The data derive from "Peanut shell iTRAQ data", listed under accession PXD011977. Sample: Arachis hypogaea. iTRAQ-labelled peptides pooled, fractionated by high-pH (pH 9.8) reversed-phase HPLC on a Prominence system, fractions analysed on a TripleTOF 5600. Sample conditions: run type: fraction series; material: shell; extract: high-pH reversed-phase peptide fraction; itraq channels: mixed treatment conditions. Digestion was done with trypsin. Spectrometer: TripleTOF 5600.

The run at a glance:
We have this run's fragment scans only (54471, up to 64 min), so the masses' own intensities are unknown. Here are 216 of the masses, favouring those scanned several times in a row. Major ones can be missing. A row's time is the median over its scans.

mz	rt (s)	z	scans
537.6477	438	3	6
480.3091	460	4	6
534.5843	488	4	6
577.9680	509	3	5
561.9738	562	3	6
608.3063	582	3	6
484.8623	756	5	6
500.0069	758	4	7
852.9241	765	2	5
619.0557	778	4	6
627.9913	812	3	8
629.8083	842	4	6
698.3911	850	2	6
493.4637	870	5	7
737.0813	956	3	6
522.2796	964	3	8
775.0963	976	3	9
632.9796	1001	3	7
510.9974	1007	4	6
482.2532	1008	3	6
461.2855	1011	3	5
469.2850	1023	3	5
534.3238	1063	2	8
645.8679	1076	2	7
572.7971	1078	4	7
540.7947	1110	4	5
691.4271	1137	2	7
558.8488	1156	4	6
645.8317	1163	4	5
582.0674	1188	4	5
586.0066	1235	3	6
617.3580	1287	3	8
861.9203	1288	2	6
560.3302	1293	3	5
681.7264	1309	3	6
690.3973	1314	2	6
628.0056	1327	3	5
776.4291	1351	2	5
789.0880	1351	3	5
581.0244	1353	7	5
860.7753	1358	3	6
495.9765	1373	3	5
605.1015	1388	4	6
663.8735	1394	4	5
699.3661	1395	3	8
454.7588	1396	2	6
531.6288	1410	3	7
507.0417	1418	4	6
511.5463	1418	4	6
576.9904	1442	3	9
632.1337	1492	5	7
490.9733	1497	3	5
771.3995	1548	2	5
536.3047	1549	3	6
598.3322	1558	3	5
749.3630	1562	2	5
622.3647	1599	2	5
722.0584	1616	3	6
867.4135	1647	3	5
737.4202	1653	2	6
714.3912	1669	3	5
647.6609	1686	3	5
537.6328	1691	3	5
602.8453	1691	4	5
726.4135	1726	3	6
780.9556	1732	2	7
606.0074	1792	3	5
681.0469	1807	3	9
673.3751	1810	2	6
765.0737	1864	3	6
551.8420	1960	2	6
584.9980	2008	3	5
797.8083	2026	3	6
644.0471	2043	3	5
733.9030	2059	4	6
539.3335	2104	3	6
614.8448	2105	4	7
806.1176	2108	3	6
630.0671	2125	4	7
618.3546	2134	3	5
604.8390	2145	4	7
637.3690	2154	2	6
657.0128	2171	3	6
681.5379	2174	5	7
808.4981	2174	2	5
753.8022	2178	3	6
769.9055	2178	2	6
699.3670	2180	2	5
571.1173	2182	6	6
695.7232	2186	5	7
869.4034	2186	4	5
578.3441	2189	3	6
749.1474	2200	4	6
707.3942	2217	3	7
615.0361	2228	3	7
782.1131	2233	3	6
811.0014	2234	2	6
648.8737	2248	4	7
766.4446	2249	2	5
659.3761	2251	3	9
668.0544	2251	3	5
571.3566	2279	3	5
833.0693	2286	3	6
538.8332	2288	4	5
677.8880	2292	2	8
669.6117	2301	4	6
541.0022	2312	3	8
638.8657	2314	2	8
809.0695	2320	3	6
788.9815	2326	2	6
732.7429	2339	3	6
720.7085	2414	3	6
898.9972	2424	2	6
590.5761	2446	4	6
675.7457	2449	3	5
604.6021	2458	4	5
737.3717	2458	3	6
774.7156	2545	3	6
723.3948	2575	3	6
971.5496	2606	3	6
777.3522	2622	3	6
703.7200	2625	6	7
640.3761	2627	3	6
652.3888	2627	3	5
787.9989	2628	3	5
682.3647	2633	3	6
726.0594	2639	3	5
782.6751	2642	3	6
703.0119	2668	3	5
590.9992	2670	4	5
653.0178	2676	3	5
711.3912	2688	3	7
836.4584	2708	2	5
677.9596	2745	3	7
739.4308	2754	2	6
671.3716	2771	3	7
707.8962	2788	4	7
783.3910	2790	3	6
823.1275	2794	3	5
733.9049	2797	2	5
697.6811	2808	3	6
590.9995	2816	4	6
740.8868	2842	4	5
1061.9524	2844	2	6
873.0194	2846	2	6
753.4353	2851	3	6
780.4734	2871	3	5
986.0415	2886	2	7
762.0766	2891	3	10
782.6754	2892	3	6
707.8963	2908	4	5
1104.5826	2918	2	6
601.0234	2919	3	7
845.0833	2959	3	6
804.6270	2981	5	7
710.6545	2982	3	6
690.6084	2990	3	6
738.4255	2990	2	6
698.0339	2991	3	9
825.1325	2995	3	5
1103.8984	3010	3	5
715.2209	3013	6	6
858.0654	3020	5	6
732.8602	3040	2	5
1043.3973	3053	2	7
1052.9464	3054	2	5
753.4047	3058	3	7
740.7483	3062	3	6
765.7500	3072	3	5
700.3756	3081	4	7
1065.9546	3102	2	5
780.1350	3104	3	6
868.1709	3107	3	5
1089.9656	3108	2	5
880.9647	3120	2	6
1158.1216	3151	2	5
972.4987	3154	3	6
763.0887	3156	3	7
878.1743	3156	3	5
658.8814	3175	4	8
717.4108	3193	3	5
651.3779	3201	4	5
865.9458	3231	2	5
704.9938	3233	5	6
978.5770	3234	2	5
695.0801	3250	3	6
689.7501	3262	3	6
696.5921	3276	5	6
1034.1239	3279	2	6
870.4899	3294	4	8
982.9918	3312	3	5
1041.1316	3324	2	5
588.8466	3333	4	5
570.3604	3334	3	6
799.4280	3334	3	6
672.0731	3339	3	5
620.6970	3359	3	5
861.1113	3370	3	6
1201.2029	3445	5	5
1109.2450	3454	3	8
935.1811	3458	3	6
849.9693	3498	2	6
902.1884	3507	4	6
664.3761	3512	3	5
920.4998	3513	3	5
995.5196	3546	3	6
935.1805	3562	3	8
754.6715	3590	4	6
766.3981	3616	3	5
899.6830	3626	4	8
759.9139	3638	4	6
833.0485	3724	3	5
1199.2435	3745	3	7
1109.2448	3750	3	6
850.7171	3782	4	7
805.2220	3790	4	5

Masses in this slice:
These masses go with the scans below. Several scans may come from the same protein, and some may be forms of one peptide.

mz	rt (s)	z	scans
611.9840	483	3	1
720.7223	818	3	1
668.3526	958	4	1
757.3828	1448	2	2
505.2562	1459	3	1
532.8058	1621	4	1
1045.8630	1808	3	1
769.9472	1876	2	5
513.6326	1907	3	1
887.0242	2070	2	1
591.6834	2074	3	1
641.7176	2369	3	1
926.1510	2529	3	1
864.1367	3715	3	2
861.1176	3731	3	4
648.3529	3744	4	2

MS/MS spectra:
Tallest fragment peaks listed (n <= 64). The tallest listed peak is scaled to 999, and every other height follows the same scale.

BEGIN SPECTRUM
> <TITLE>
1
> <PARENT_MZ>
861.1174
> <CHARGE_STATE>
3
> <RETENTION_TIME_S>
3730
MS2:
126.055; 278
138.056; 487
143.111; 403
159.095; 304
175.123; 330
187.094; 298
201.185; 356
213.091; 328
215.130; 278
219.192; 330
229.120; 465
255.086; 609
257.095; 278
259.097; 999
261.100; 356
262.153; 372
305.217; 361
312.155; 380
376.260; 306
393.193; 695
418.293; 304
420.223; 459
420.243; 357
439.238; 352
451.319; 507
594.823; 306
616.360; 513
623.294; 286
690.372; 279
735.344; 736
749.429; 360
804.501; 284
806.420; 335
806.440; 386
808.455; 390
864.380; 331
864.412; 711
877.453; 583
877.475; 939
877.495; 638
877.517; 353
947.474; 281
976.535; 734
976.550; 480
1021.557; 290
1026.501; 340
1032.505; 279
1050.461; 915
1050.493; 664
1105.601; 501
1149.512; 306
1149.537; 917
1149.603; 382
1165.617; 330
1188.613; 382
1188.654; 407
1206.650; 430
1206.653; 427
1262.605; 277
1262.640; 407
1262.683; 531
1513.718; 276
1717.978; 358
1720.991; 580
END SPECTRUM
Suggested sequence: [+304.2054]-ALEMGAVETLIVWENLDMSR
Est. probability: 0.99
Annotated peaks:
* 159.095 = immonium W
* 262.153 = y2
* 393.193 = y3
* 623.294 = y10-NH3++
* 735.344 = y6
* 749.429 = b4
* 806.440 = b5
* 864.380 = y7
* 877.475 = b6
* 976.550 = b7
* 1050.461 = y8
* 1105.601 = b8
* 1149.537 = y9
* 1188.613 = b9-H2O
* 1206.650 = b9
* 1262.605 = y10
* 1717.978 = b13

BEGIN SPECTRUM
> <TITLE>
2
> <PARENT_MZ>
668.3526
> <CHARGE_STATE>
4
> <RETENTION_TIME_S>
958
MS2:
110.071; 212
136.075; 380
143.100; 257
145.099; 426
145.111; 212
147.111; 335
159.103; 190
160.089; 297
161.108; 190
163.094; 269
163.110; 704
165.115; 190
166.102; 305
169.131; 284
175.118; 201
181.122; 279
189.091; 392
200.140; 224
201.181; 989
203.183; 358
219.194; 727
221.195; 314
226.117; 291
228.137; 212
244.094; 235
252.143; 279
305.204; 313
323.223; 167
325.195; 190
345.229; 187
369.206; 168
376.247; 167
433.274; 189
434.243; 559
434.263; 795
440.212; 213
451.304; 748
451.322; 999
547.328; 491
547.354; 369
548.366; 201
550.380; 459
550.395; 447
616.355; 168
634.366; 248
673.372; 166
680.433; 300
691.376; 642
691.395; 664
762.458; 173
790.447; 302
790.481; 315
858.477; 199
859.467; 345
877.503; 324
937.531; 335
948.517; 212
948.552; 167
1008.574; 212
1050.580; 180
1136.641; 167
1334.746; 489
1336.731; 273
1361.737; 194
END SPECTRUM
Suggested sequence: [+304.2054]-EISGVSATPVQDQSGNDMVK[+304.2054]
Est. probability: 0.90
Annotated peaks:
* 434.263 = b1
* 440.212 = int(PVQD)
* 451.322 = y1
* 550.380 = y2
* 616.355 = b3-H2O
* 634.366 = b3
* 673.372 = b4-H2O
* 691.395 = b4
* 790.447 = b5
* 859.467 = b6-H2O
* 877.503 = b6
* 948.517 = b7

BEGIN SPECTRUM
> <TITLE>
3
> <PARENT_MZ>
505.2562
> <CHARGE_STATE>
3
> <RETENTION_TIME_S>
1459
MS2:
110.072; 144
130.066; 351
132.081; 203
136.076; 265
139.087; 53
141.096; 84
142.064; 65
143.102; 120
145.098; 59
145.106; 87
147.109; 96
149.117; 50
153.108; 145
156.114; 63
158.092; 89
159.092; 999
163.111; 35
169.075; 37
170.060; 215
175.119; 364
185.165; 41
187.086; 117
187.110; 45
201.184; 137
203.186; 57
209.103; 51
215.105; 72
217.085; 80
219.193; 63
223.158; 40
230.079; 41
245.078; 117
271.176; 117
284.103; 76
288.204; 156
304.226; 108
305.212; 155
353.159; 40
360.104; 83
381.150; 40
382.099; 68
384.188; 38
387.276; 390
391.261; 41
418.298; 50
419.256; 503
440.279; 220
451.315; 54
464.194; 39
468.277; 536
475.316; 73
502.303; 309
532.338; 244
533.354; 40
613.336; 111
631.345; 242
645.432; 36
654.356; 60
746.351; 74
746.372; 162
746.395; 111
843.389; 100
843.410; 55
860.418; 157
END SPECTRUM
Suggested sequence: [+304.2054]-YWNDEDVLR
Est. probability: 0.99
Annotated peaks:
* 136.076 = immonium Y
* 158.092 = y1-NH3
* 159.092 = immonium W
* 175.119 = y1
* 187.110 = int(DV-CO)
* 215.105 = int(DV)
* 217.085 = int(DE-CO)
* 230.079 = int(ND)
* 245.078 = int(DE)
* 271.176 = y2-NH3
* 288.204 = y2
* 305.212 = intact tag
* 360.104 = int(DED)
* 387.276 = y3
* 440.279 = a1
* 468.277 = b1
* 502.303 = y4
* 613.336 = y5-H2O
* 631.345 = y5
* 654.356 = b2
* 746.372 = y6
* 843.389 = y7-NH3
* 860.418 = y7

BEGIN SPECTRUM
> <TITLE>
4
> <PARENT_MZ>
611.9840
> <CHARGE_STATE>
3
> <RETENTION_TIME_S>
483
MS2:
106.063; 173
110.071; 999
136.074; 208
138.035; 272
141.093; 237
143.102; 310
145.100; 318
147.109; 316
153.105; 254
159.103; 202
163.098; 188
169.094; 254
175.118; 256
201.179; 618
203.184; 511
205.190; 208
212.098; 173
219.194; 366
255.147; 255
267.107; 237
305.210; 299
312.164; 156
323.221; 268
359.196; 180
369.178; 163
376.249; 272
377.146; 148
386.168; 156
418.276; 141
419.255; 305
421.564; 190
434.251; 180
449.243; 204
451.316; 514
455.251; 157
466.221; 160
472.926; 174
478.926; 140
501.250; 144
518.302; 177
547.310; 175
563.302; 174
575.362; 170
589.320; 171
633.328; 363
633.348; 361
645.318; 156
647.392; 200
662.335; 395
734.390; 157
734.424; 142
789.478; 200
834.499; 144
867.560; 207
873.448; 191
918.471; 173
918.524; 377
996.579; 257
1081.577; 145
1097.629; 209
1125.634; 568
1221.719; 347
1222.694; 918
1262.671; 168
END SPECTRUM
Suggested sequence: [+304.2054]-NQDPNQVTPYTPR
Est. probability: 0.90
Annotated peaks:
* 136.074 = immonium Y
* 175.118 = y1
* 255.147 = y2-NH3
* 305.210 = intact tag
* 419.255 = b1
* 547.310 = b2
* 633.328 = y5
* 645.318 = b3-NH3
* 662.335 = b3
* 734.390 = y6
* 873.448 = b5

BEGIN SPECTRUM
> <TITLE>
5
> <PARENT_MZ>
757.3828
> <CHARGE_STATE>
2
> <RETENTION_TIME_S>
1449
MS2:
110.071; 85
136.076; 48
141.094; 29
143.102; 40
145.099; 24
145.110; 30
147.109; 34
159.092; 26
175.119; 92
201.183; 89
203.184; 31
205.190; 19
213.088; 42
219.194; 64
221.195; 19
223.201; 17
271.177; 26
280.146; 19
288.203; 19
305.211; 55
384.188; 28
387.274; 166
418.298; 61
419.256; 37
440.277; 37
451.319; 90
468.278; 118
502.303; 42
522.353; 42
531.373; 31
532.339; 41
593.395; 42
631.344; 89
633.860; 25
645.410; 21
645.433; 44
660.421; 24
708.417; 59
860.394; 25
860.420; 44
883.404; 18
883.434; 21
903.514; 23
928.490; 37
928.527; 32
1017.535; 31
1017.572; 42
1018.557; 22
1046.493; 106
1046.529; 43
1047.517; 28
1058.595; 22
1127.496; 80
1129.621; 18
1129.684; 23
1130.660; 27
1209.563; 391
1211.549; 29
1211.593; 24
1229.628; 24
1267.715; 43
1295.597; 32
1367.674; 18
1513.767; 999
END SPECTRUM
Same neutral mass as scan 3, in a different charge state and at about the same time. Recurring here: that scan's b1, y1, y2, y3, y4, y5 and y7.
Suggested sequence: [+304.2054]-YWNDEDVLR
Est. probability: 0.99
Annotated peaks:
* 136.076 = immonium Y
* 159.092 = immonium W
* 175.119 = y1
* 271.177 = y2-NH3
* 288.203 = y2
* 387.274 = y3
* 440.277 = a1
* 468.278 = b1
* 502.303 = y4
* 631.344 = y5
* 860.420 = y7
* 883.434 = b4
* 1046.493 = y8
* 1127.496 = b6
* 1513.767 = precursor

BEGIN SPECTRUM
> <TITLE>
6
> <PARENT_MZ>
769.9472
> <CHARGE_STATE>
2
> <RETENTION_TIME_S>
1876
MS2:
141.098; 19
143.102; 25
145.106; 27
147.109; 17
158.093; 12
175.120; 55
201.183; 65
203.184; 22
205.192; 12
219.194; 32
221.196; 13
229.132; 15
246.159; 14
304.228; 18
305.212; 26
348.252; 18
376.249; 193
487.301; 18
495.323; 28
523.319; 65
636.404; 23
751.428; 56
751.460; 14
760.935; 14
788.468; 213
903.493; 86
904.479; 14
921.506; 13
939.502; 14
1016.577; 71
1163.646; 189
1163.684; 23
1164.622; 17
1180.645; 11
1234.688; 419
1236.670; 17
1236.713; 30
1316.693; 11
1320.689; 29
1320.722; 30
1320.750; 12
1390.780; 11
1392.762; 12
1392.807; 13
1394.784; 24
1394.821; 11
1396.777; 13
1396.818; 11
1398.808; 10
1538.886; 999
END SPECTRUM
Suggested sequence: [+304.2054]-AFIDSTIQLAR
Est. probability: 0.99
Annotated peaks:
* 158.093 = y1-NH3
* 175.120 = y1
* 229.132 = y2-NH3
* 246.159 = y2
* 305.212 = intact tag
* 348.252 = a1
* 376.249 = b1
* 487.301 = y4
* 495.323 = a2
* 523.319 = b2
* 636.404 = b3
* 751.428 = b4
* 760.935 = precursor-H2O++
* 788.468 = y7
* 903.493 = y8
* 921.506 = b6-H2O
* 939.502 = b6
* 1016.577 = y9
* 1163.646 = y10
* 1180.645 = b8
* 1538.886 = precursor

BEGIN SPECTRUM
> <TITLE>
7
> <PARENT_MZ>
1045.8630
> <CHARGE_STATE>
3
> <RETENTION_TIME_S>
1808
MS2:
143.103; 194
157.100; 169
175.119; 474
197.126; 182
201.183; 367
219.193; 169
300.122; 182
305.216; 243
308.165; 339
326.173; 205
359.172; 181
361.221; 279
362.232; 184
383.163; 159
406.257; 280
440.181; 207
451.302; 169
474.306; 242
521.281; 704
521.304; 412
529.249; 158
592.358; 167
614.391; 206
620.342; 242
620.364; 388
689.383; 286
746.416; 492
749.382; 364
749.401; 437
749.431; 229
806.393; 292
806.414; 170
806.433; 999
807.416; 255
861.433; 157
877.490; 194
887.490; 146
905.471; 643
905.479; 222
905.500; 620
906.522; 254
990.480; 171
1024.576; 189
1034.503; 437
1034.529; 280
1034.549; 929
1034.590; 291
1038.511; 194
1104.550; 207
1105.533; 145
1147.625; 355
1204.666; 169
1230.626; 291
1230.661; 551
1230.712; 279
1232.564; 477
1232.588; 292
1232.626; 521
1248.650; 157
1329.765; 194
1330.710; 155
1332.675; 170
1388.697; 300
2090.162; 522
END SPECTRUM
Suggested sequence: [+304.2054]-TDVEGVEITVPSDTGVGANEDNSAISVR
Est. probability: 0.99
Annotated peaks:
* 175.119 = y1
* 361.221 = y3
* 406.257 = b1
* 474.306 = y4
* 521.281 = b2
* 592.358 = a3
* 620.364 = b3
* 746.416 = y7
* 749.401 = b4
* 806.414 = b5
* 861.433 = y8
* 877.490 = a6
* 887.490 = b6-H2O
* 905.479 = b6
* 990.480 = y9
* 1034.529 = b7
* 1104.550 = y10
* 1147.625 = b8
* 1230.661 = b9-H2O
* 1232.588 = y12
* 1248.650 = b9
* 1388.697 = y14

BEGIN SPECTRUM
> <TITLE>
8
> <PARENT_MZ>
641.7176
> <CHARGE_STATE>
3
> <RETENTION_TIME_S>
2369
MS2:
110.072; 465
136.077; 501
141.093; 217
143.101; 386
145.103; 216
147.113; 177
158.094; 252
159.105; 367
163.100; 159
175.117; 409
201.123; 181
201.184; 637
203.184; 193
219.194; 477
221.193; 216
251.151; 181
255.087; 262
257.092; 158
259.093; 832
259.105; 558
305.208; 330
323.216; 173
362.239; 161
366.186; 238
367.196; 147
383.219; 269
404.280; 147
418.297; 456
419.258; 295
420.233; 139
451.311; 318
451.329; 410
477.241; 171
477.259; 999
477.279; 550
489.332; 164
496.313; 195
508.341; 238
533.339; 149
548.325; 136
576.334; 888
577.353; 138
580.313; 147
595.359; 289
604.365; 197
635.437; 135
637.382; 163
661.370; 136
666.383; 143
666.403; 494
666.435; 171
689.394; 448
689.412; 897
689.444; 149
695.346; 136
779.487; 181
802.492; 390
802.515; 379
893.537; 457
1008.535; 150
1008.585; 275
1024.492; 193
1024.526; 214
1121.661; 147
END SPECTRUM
Suggested sequence: [+304.2054]-GDVLIIDNLAVLHAR
Est. probability: 0.99
Annotated peaks:
* 110.072 = immonium H
* 158.094 = y1-NH3
* 175.117 = y1
* 362.239 = b1
* 366.186 = y3-NH3
* 383.219 = y3
* 477.259 = b2
* 548.325 = a3
* 576.334 = b3
* 595.359 = y5
* 666.403 = y6
* 689.412 = b4
* 779.487 = y7
* 802.492 = b5
* 893.537 = y8
* 1121.661 = y10

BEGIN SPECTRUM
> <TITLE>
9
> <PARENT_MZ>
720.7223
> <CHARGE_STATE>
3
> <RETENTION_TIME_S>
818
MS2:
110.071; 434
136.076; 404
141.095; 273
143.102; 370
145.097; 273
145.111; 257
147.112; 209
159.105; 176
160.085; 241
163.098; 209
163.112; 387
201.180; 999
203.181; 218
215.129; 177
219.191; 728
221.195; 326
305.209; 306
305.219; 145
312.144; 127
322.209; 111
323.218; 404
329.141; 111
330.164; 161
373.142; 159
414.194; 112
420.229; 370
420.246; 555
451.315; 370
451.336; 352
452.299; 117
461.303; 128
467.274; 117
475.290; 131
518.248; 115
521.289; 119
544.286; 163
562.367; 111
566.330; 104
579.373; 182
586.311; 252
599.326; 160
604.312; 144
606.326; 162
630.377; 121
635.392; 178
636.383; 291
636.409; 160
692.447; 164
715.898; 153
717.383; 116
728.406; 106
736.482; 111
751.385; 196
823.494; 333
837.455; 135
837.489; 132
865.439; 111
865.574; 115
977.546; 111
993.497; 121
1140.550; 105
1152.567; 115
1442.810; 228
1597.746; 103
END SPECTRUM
Suggested sequence: [+304.2054]-DPSFNQM[+15.9949]AEQLQK[+304.2054]
Est. probability: 0.90
Annotated peaks:
* 420.246 = b1
* 451.315 = y1
* 475.290 = y5++
* 579.373 = y2
* 586.311 = b3-H2O
* 604.312 = b3
* 751.385 = b4
* 865.439 = b5
* 993.497 = b6
* 1140.550 = b7

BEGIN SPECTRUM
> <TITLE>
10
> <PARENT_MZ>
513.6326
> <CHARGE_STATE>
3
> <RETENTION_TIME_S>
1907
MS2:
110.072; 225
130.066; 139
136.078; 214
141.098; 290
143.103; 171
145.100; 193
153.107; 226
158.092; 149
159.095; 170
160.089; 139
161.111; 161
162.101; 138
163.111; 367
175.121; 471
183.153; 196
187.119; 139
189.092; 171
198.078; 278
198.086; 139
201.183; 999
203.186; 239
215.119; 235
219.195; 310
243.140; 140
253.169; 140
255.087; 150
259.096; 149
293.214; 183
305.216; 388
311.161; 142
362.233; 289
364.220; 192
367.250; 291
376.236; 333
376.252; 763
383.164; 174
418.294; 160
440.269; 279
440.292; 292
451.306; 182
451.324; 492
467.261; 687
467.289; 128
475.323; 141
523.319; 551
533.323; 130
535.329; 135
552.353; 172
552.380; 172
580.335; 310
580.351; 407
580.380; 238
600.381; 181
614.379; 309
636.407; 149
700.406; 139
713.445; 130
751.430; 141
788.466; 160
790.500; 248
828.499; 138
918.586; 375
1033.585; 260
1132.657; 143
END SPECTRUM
Same neutral mass as scan 6, at another charge. Recurring here: that scan's b1, b2, b3, b4, y1 and y7.
Suggested sequence: [+304.2054]-AFIDSTIQLAR
Est. probability: 0.99
Annotated peaks:
* 158.092 = y1-NH3
* 175.121 = y1
* 305.216 = intact tag
* 376.252 = b1
* 523.319 = b2
* 600.381 = y5
* 636.407 = b3
* 751.430 = b4
* 788.466 = y7

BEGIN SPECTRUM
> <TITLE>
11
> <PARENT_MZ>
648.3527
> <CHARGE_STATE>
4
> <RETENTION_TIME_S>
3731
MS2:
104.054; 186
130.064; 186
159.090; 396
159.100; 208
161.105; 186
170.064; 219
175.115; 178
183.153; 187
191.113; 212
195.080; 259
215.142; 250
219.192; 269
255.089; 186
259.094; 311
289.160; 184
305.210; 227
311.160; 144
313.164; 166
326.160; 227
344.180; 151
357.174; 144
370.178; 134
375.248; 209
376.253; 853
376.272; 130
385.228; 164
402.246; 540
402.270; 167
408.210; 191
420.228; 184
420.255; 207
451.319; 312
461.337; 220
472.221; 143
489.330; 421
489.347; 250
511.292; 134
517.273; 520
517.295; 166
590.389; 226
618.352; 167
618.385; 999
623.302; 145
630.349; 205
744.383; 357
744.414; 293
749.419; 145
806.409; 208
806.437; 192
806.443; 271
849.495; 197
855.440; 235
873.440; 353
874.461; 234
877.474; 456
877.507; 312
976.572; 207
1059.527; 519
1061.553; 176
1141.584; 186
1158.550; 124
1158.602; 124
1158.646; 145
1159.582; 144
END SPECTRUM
Suggested sequence: [+304.2054]-ALEMGAVETLIVWENLDINR
Est. probability: 0.99
Annotated peaks:
* 104.054 = immonium M
* 159.090 = immonium W
* 175.115 = y1
* 289.160 = y2
* 305.210 = intact tag
* 344.180 = int(ETL)
* 357.174 = int(ENL)
* 376.253 = b1
* 402.246 = y3
* 461.337 = a2
* 489.330 = b2
* 517.273 = y4
* 590.389 = a3
* 618.385 = b3
* 630.349 = y5
* 744.414 = y6
* 749.419 = b4
* 806.437 = b5
* 855.440 = y7-H2O
* 873.440 = y7
* 877.474 = b6
* 1059.527 = y8
* 1141.584 = y9-NH3
* 1158.602 = y9

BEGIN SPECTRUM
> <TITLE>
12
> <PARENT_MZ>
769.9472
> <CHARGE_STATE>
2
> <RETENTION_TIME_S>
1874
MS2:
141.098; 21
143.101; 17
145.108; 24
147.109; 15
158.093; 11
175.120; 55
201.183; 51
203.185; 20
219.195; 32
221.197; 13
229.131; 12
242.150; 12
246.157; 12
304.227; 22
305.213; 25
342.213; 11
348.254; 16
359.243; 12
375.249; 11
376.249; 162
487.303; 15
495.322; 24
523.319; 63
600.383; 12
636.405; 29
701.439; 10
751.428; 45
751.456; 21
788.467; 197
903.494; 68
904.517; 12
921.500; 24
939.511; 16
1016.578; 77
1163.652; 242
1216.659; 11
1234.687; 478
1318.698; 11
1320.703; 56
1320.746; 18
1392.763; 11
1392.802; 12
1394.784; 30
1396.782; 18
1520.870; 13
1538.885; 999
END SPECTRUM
Same precursor as scan 6 and at about the same time. The peaks in common include that scan's b6, y1, y2, y4, y7, y8, y9 and y10.
Suggested sequence: [+304.2054]-AFIDSTIQLAR
Est. probability: 0.99
Annotated peaks:
* 158.093 = y1-NH3
* 175.120 = y1
* 229.131 = y2-NH3
* 246.157 = y2
* 305.213 = intact tag
* 342.213 = y3-NH3
* 348.254 = a1
* 359.243 = y3
* 376.249 = b1
* 487.303 = y4
* 495.322 = a2
* 523.319 = b2
* 600.383 = y5
* 636.405 = b3
* 701.439 = y6
* 751.428 = b4
* 788.467 = y7
* 903.494 = y8
* 921.500 = b6-H2O
* 939.511 = b6
* 1016.578 = y9
* 1163.652 = y10
* 1538.885 = precursor

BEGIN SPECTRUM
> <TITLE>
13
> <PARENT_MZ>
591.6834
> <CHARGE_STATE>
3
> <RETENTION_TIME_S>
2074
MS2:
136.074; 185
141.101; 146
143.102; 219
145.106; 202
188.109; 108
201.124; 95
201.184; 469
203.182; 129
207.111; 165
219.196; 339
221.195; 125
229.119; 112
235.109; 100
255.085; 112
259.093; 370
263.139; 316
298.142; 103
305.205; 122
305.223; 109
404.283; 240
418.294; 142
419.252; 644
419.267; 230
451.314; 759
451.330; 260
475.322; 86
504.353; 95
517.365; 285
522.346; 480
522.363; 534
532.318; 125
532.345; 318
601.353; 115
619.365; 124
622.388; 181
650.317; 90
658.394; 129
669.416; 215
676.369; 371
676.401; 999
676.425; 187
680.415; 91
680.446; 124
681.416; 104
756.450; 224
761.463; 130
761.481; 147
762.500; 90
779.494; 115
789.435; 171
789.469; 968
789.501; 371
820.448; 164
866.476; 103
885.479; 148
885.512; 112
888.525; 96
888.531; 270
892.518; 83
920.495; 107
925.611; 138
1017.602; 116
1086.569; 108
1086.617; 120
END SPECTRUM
Suggested sequence: [+304.2054]-NISGLVESFAK[+304.2054]
Est. probability: 0.99
Annotated peaks:
* 419.252 = b1
* 451.314 = y1
* 504.353 = a2
* 522.363 = y2
* 532.345 = b2
* 601.353 = b3-H2O
* 619.365 = b3
* 658.394 = b4-H2O
* 669.416 = y3
* 676.401 = b4
* 756.450 = y4
* 761.481 = a5
* 789.469 = b5
* 885.512 = y5
* 888.531 = b6
* 1017.602 = b7
* 1086.617 = b8-H2O

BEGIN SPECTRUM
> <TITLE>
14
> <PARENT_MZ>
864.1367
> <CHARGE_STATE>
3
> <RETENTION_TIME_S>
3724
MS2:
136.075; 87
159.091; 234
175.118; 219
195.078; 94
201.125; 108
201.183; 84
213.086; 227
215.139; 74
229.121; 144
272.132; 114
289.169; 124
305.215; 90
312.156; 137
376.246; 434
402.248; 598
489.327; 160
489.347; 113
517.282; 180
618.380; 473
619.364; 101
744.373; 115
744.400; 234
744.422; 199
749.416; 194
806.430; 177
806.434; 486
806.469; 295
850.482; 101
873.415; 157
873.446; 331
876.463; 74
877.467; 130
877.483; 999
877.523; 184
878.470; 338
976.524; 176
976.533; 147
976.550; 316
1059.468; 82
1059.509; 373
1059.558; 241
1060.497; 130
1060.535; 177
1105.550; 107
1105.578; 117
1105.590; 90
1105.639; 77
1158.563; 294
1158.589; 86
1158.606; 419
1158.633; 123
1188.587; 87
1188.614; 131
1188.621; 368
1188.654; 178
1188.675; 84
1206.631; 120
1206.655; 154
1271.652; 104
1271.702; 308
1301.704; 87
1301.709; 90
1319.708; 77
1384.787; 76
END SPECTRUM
The same neutral mass as scan 11, in a different charge state and at about the same time. Shared peaks include that scan's b6, y1, y3, y4, y6, y7, y8 and y9.
Suggested sequence: [+304.2054]-ALEMGAVETLIVWENLDINR
Est. probability: 0.99
Annotated peaks:
* 159.091 = immonium W
* 175.118 = y1
* 215.139 = int(TL)
* 272.132 = y2-NH3
* 376.246 = b1
* 402.248 = y3
* 489.327 = b2
* 517.282 = y4
* 618.380 = b3
* 744.400 = y6
* 749.416 = b4
* 806.434 = b5
* 873.446 = y7
* 877.483 = b6
* 976.550 = b7
* 1059.509 = y8
* 1105.590 = b8
* 1158.589 = y9
* 1188.621 = b9-H2O
* 1206.631 = b9
* 1271.652 = y10
* 1301.709 = b10-H2O
* 1319.708 = b10

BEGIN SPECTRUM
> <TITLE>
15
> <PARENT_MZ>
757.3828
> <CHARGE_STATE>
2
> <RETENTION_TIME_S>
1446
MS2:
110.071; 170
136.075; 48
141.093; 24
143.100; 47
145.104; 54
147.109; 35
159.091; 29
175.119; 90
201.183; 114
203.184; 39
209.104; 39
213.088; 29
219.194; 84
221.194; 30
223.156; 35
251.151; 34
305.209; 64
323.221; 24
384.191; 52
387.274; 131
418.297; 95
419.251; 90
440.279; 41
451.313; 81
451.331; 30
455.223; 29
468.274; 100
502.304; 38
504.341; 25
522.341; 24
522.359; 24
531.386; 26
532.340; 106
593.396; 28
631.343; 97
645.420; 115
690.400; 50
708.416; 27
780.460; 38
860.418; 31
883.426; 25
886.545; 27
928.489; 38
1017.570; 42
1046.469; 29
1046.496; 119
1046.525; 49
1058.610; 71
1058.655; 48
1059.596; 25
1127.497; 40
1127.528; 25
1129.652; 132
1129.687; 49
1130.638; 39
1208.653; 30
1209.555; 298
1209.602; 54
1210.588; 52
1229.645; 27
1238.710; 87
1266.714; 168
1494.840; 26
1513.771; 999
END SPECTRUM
Same precursor as scan 5 and at about the same time. The peaks in common include scan 5's b4, b6, y1, y3, y4, y5, y7 and y8.
Suggested sequence: [+304.2054]-YWNDEDVLR
Est. probability: 0.99
Annotated peaks:
* 136.075 = immonium Y
* 159.091 = immonium W
* 175.119 = y1
* 387.274 = y3
* 440.279 = a1
* 468.274 = b1
* 502.304 = y4
* 631.343 = y5
* 860.418 = y7
* 883.426 = b4
* 1046.496 = y8
* 1127.497 = b6
* 1209.555 = b7-NH3
* 1513.771 = precursor

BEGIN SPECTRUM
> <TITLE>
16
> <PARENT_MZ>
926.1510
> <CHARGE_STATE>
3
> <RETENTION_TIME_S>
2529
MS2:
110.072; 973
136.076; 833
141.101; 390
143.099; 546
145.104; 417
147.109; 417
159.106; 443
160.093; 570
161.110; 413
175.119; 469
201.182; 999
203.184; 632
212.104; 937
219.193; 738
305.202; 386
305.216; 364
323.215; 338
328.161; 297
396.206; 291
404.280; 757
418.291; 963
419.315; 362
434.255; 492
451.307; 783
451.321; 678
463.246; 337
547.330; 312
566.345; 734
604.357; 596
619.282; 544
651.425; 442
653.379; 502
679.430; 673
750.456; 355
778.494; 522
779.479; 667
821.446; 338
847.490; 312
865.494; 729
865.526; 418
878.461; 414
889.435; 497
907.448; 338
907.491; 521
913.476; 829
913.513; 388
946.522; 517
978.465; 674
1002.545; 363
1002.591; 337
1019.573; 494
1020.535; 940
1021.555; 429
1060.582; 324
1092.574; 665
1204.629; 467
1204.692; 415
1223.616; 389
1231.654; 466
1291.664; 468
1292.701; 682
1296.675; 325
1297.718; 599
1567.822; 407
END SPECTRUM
Suggested sequence: [+304.2054]-FNIVSPGADM[+15.9949]SIYFPYSDK[+304.2054] picked at isotope +1
Est. probability: 0.95
Annotated peaks:
* 136.076 = immonium Y
* 451.321 = y1
* 566.345 = y2
* 651.425 = a3
* 653.379 = y3
* 847.490 = b5-H2O
* 865.494 = b5
* 907.448 = y13++
* 913.476 = y5
* 1002.545 = b7-NH3
* 1019.573 = b7
* 1060.582 = y6
* 1223.616 = y7

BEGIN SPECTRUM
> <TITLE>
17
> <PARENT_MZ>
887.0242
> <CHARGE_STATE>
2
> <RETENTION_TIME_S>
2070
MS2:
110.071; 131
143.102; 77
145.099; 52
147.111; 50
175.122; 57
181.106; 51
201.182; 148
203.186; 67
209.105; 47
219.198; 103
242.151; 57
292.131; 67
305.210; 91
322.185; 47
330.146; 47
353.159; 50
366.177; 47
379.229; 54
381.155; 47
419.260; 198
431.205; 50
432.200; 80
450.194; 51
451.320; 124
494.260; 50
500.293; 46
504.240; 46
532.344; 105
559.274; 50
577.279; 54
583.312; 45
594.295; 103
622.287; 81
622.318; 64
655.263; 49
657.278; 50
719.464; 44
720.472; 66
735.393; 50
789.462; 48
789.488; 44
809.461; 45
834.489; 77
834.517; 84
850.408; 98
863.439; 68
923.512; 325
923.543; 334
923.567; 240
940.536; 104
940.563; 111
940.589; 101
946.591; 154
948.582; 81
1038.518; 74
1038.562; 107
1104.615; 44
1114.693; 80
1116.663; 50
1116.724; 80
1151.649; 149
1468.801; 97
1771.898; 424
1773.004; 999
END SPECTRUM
The same neutral mass as scan 13, at another charge and at about the same time. Recurring here: that scan's b1, b2 and y1.
Suggested sequence: [+304.2054]-NISGLVESFAK[+304.2054]
Est. probability: 0.90
Annotated peaks:
* 419.260 = b1
* 451.320 = y1
* 532.344 = b2
* 789.488 = b5
* 1104.615 = b8

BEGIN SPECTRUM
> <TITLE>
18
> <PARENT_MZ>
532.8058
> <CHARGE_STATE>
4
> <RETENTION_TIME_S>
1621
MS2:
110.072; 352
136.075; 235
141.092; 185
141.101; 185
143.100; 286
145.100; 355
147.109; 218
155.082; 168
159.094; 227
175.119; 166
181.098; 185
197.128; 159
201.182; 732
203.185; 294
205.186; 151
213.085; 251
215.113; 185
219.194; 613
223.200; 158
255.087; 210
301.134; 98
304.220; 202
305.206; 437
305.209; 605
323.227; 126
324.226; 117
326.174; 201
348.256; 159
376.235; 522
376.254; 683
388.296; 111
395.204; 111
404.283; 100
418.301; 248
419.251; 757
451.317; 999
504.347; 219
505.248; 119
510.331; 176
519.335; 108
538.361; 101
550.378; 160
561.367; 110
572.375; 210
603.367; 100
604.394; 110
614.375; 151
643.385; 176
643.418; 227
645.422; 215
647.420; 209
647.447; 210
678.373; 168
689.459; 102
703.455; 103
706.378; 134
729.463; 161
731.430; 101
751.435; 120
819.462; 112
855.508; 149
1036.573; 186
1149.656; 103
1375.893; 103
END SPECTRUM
Suggested sequence: [+304.2054]-IGGAQFTLN[+0.9840]GIHYK[+304.2054]
Est. probability: 0.95
Annotated peaks:
* 110.072 = immonium H
* 136.075 = immonium Y
* 305.209 = intact tag
* 418.301 = b1
* 451.317 = y1
* 504.347 = a3
* 603.367 = b4
* 614.375 = y2
* 731.430 = b5
* 751.435 = y3
* 1036.573 = y6
* 1149.656 = y7

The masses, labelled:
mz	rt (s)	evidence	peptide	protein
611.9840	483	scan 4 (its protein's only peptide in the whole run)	[+304.2054]-NQDPNQVTPYTPR	BED-type domain-containing protein (A0A445EMG9) (rests on one peptide)
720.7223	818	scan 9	[+304.2054]-DPSFNQM[+15.9949]AEQLQK[+304.2054]	Ankyrin repeat domain-containing protein 2B (A0A445CY91)
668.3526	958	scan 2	[+304.2054]-EISGVSATPVQDQSGNDMVK[+304.2054]	C2H2-type domain-containing protein (A0A445AAQ1)
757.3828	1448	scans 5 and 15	[+304.2054]-YWNDEDVLR	a variant or close relative of Ankyrin repeat domain-containing protein 2B (A0A445CY91)
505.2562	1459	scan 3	[+304.2054]-YWNDEDVLR	a variant or close relative of Ankyrin repeat domain-containing protein 2B (A0A445CY91)
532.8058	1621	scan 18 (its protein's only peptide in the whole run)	[+304.2054]-IGGAQFTLN[+0.9840]GIHYK[+304.2054]	Aldose 1-epimerase (A0A444X861) (rests on one peptide)
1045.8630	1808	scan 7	[+304.2054]-TDVEGVEITVPSDTGVGANEDNSAISVR	C2H2-type domain-containing protein (A0A445AAQ1)
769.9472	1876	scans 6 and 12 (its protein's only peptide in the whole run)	[+304.2054]-AFIDSTIQLAR	GH18 domain-containing protein (A0A445EMV1) (rests on one peptide)
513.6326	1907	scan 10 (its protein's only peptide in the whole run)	[+304.2054]-AFIDSTIQLAR	GH18 domain-containing protein (A0A445EMV1) (rests on one peptide)
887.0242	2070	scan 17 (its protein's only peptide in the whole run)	[+304.2054]-NISGLVESFAK[+304.2054]	Sucrose synthase (A0A444YIE4) (rests on one peptide)
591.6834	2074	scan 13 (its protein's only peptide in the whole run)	[+304.2054]-NISGLVESFAK[+304.2054]	Sucrose synthase (A0A444YIE4) (rests on one peptide)
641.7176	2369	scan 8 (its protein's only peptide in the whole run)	[+304.2054]-GDVLIIDNLAVLHAR	TauD/TfdA-like domain-containing protein (A0A445CFH8) (rests on one peptide)
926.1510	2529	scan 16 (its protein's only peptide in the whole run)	[+304.2054]-FNIVSPGADM[+15.9949]SIYFPYSDK[+304.2054] picked at isotope +1	Sucrose synthase (A0A444YIE4) (rests on one peptide)
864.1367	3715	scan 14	[+304.2054]-ALEMGAVETLIVWENLDINR	a variant or close relative of eRF1/Pelota-like N-terminal domain-containing protein (A0A445D0X9)
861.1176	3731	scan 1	[+304.2054]-ALEMGAVETLIVWENLDMSR	eRF1/Pelota-like N-terminal domain-containing protein (A0A445D0X9)
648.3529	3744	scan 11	[+304.2054]-ALEMGAVETLIVWENLDINR	a variant or close relative of eRF1/Pelota-like N-terminal domain-containing protein (A0A445D0X9)

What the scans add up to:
- Scans 1, 11 and 14: 2 peptides of eRF1/Pelota-like N-terminal domain-containing protein (Ahy_A05g022579, A0A445D0X9) or of its close relatives.
- Scans 2 and 7: 2 peptides of C2H2-type domain-containing protein (Ahy_B03g068745, A0A445AAQ1). These scans cover residues 408-435 and 856-875 of its 1226 residues.
- Scans 3, 5, 9 and 15: 2 peptides of Ankyrin repeat domain-containing protein 2B (Ahy_A05g021723, A0A445CY91) or of its close relatives.
- Scans 13, 16 and 17: 2 peptides of Sucrose synthase (Ahy_B06g080596, A0A444YIE4). These scans cover residues 522-540 and 587-597 of its 813 residues.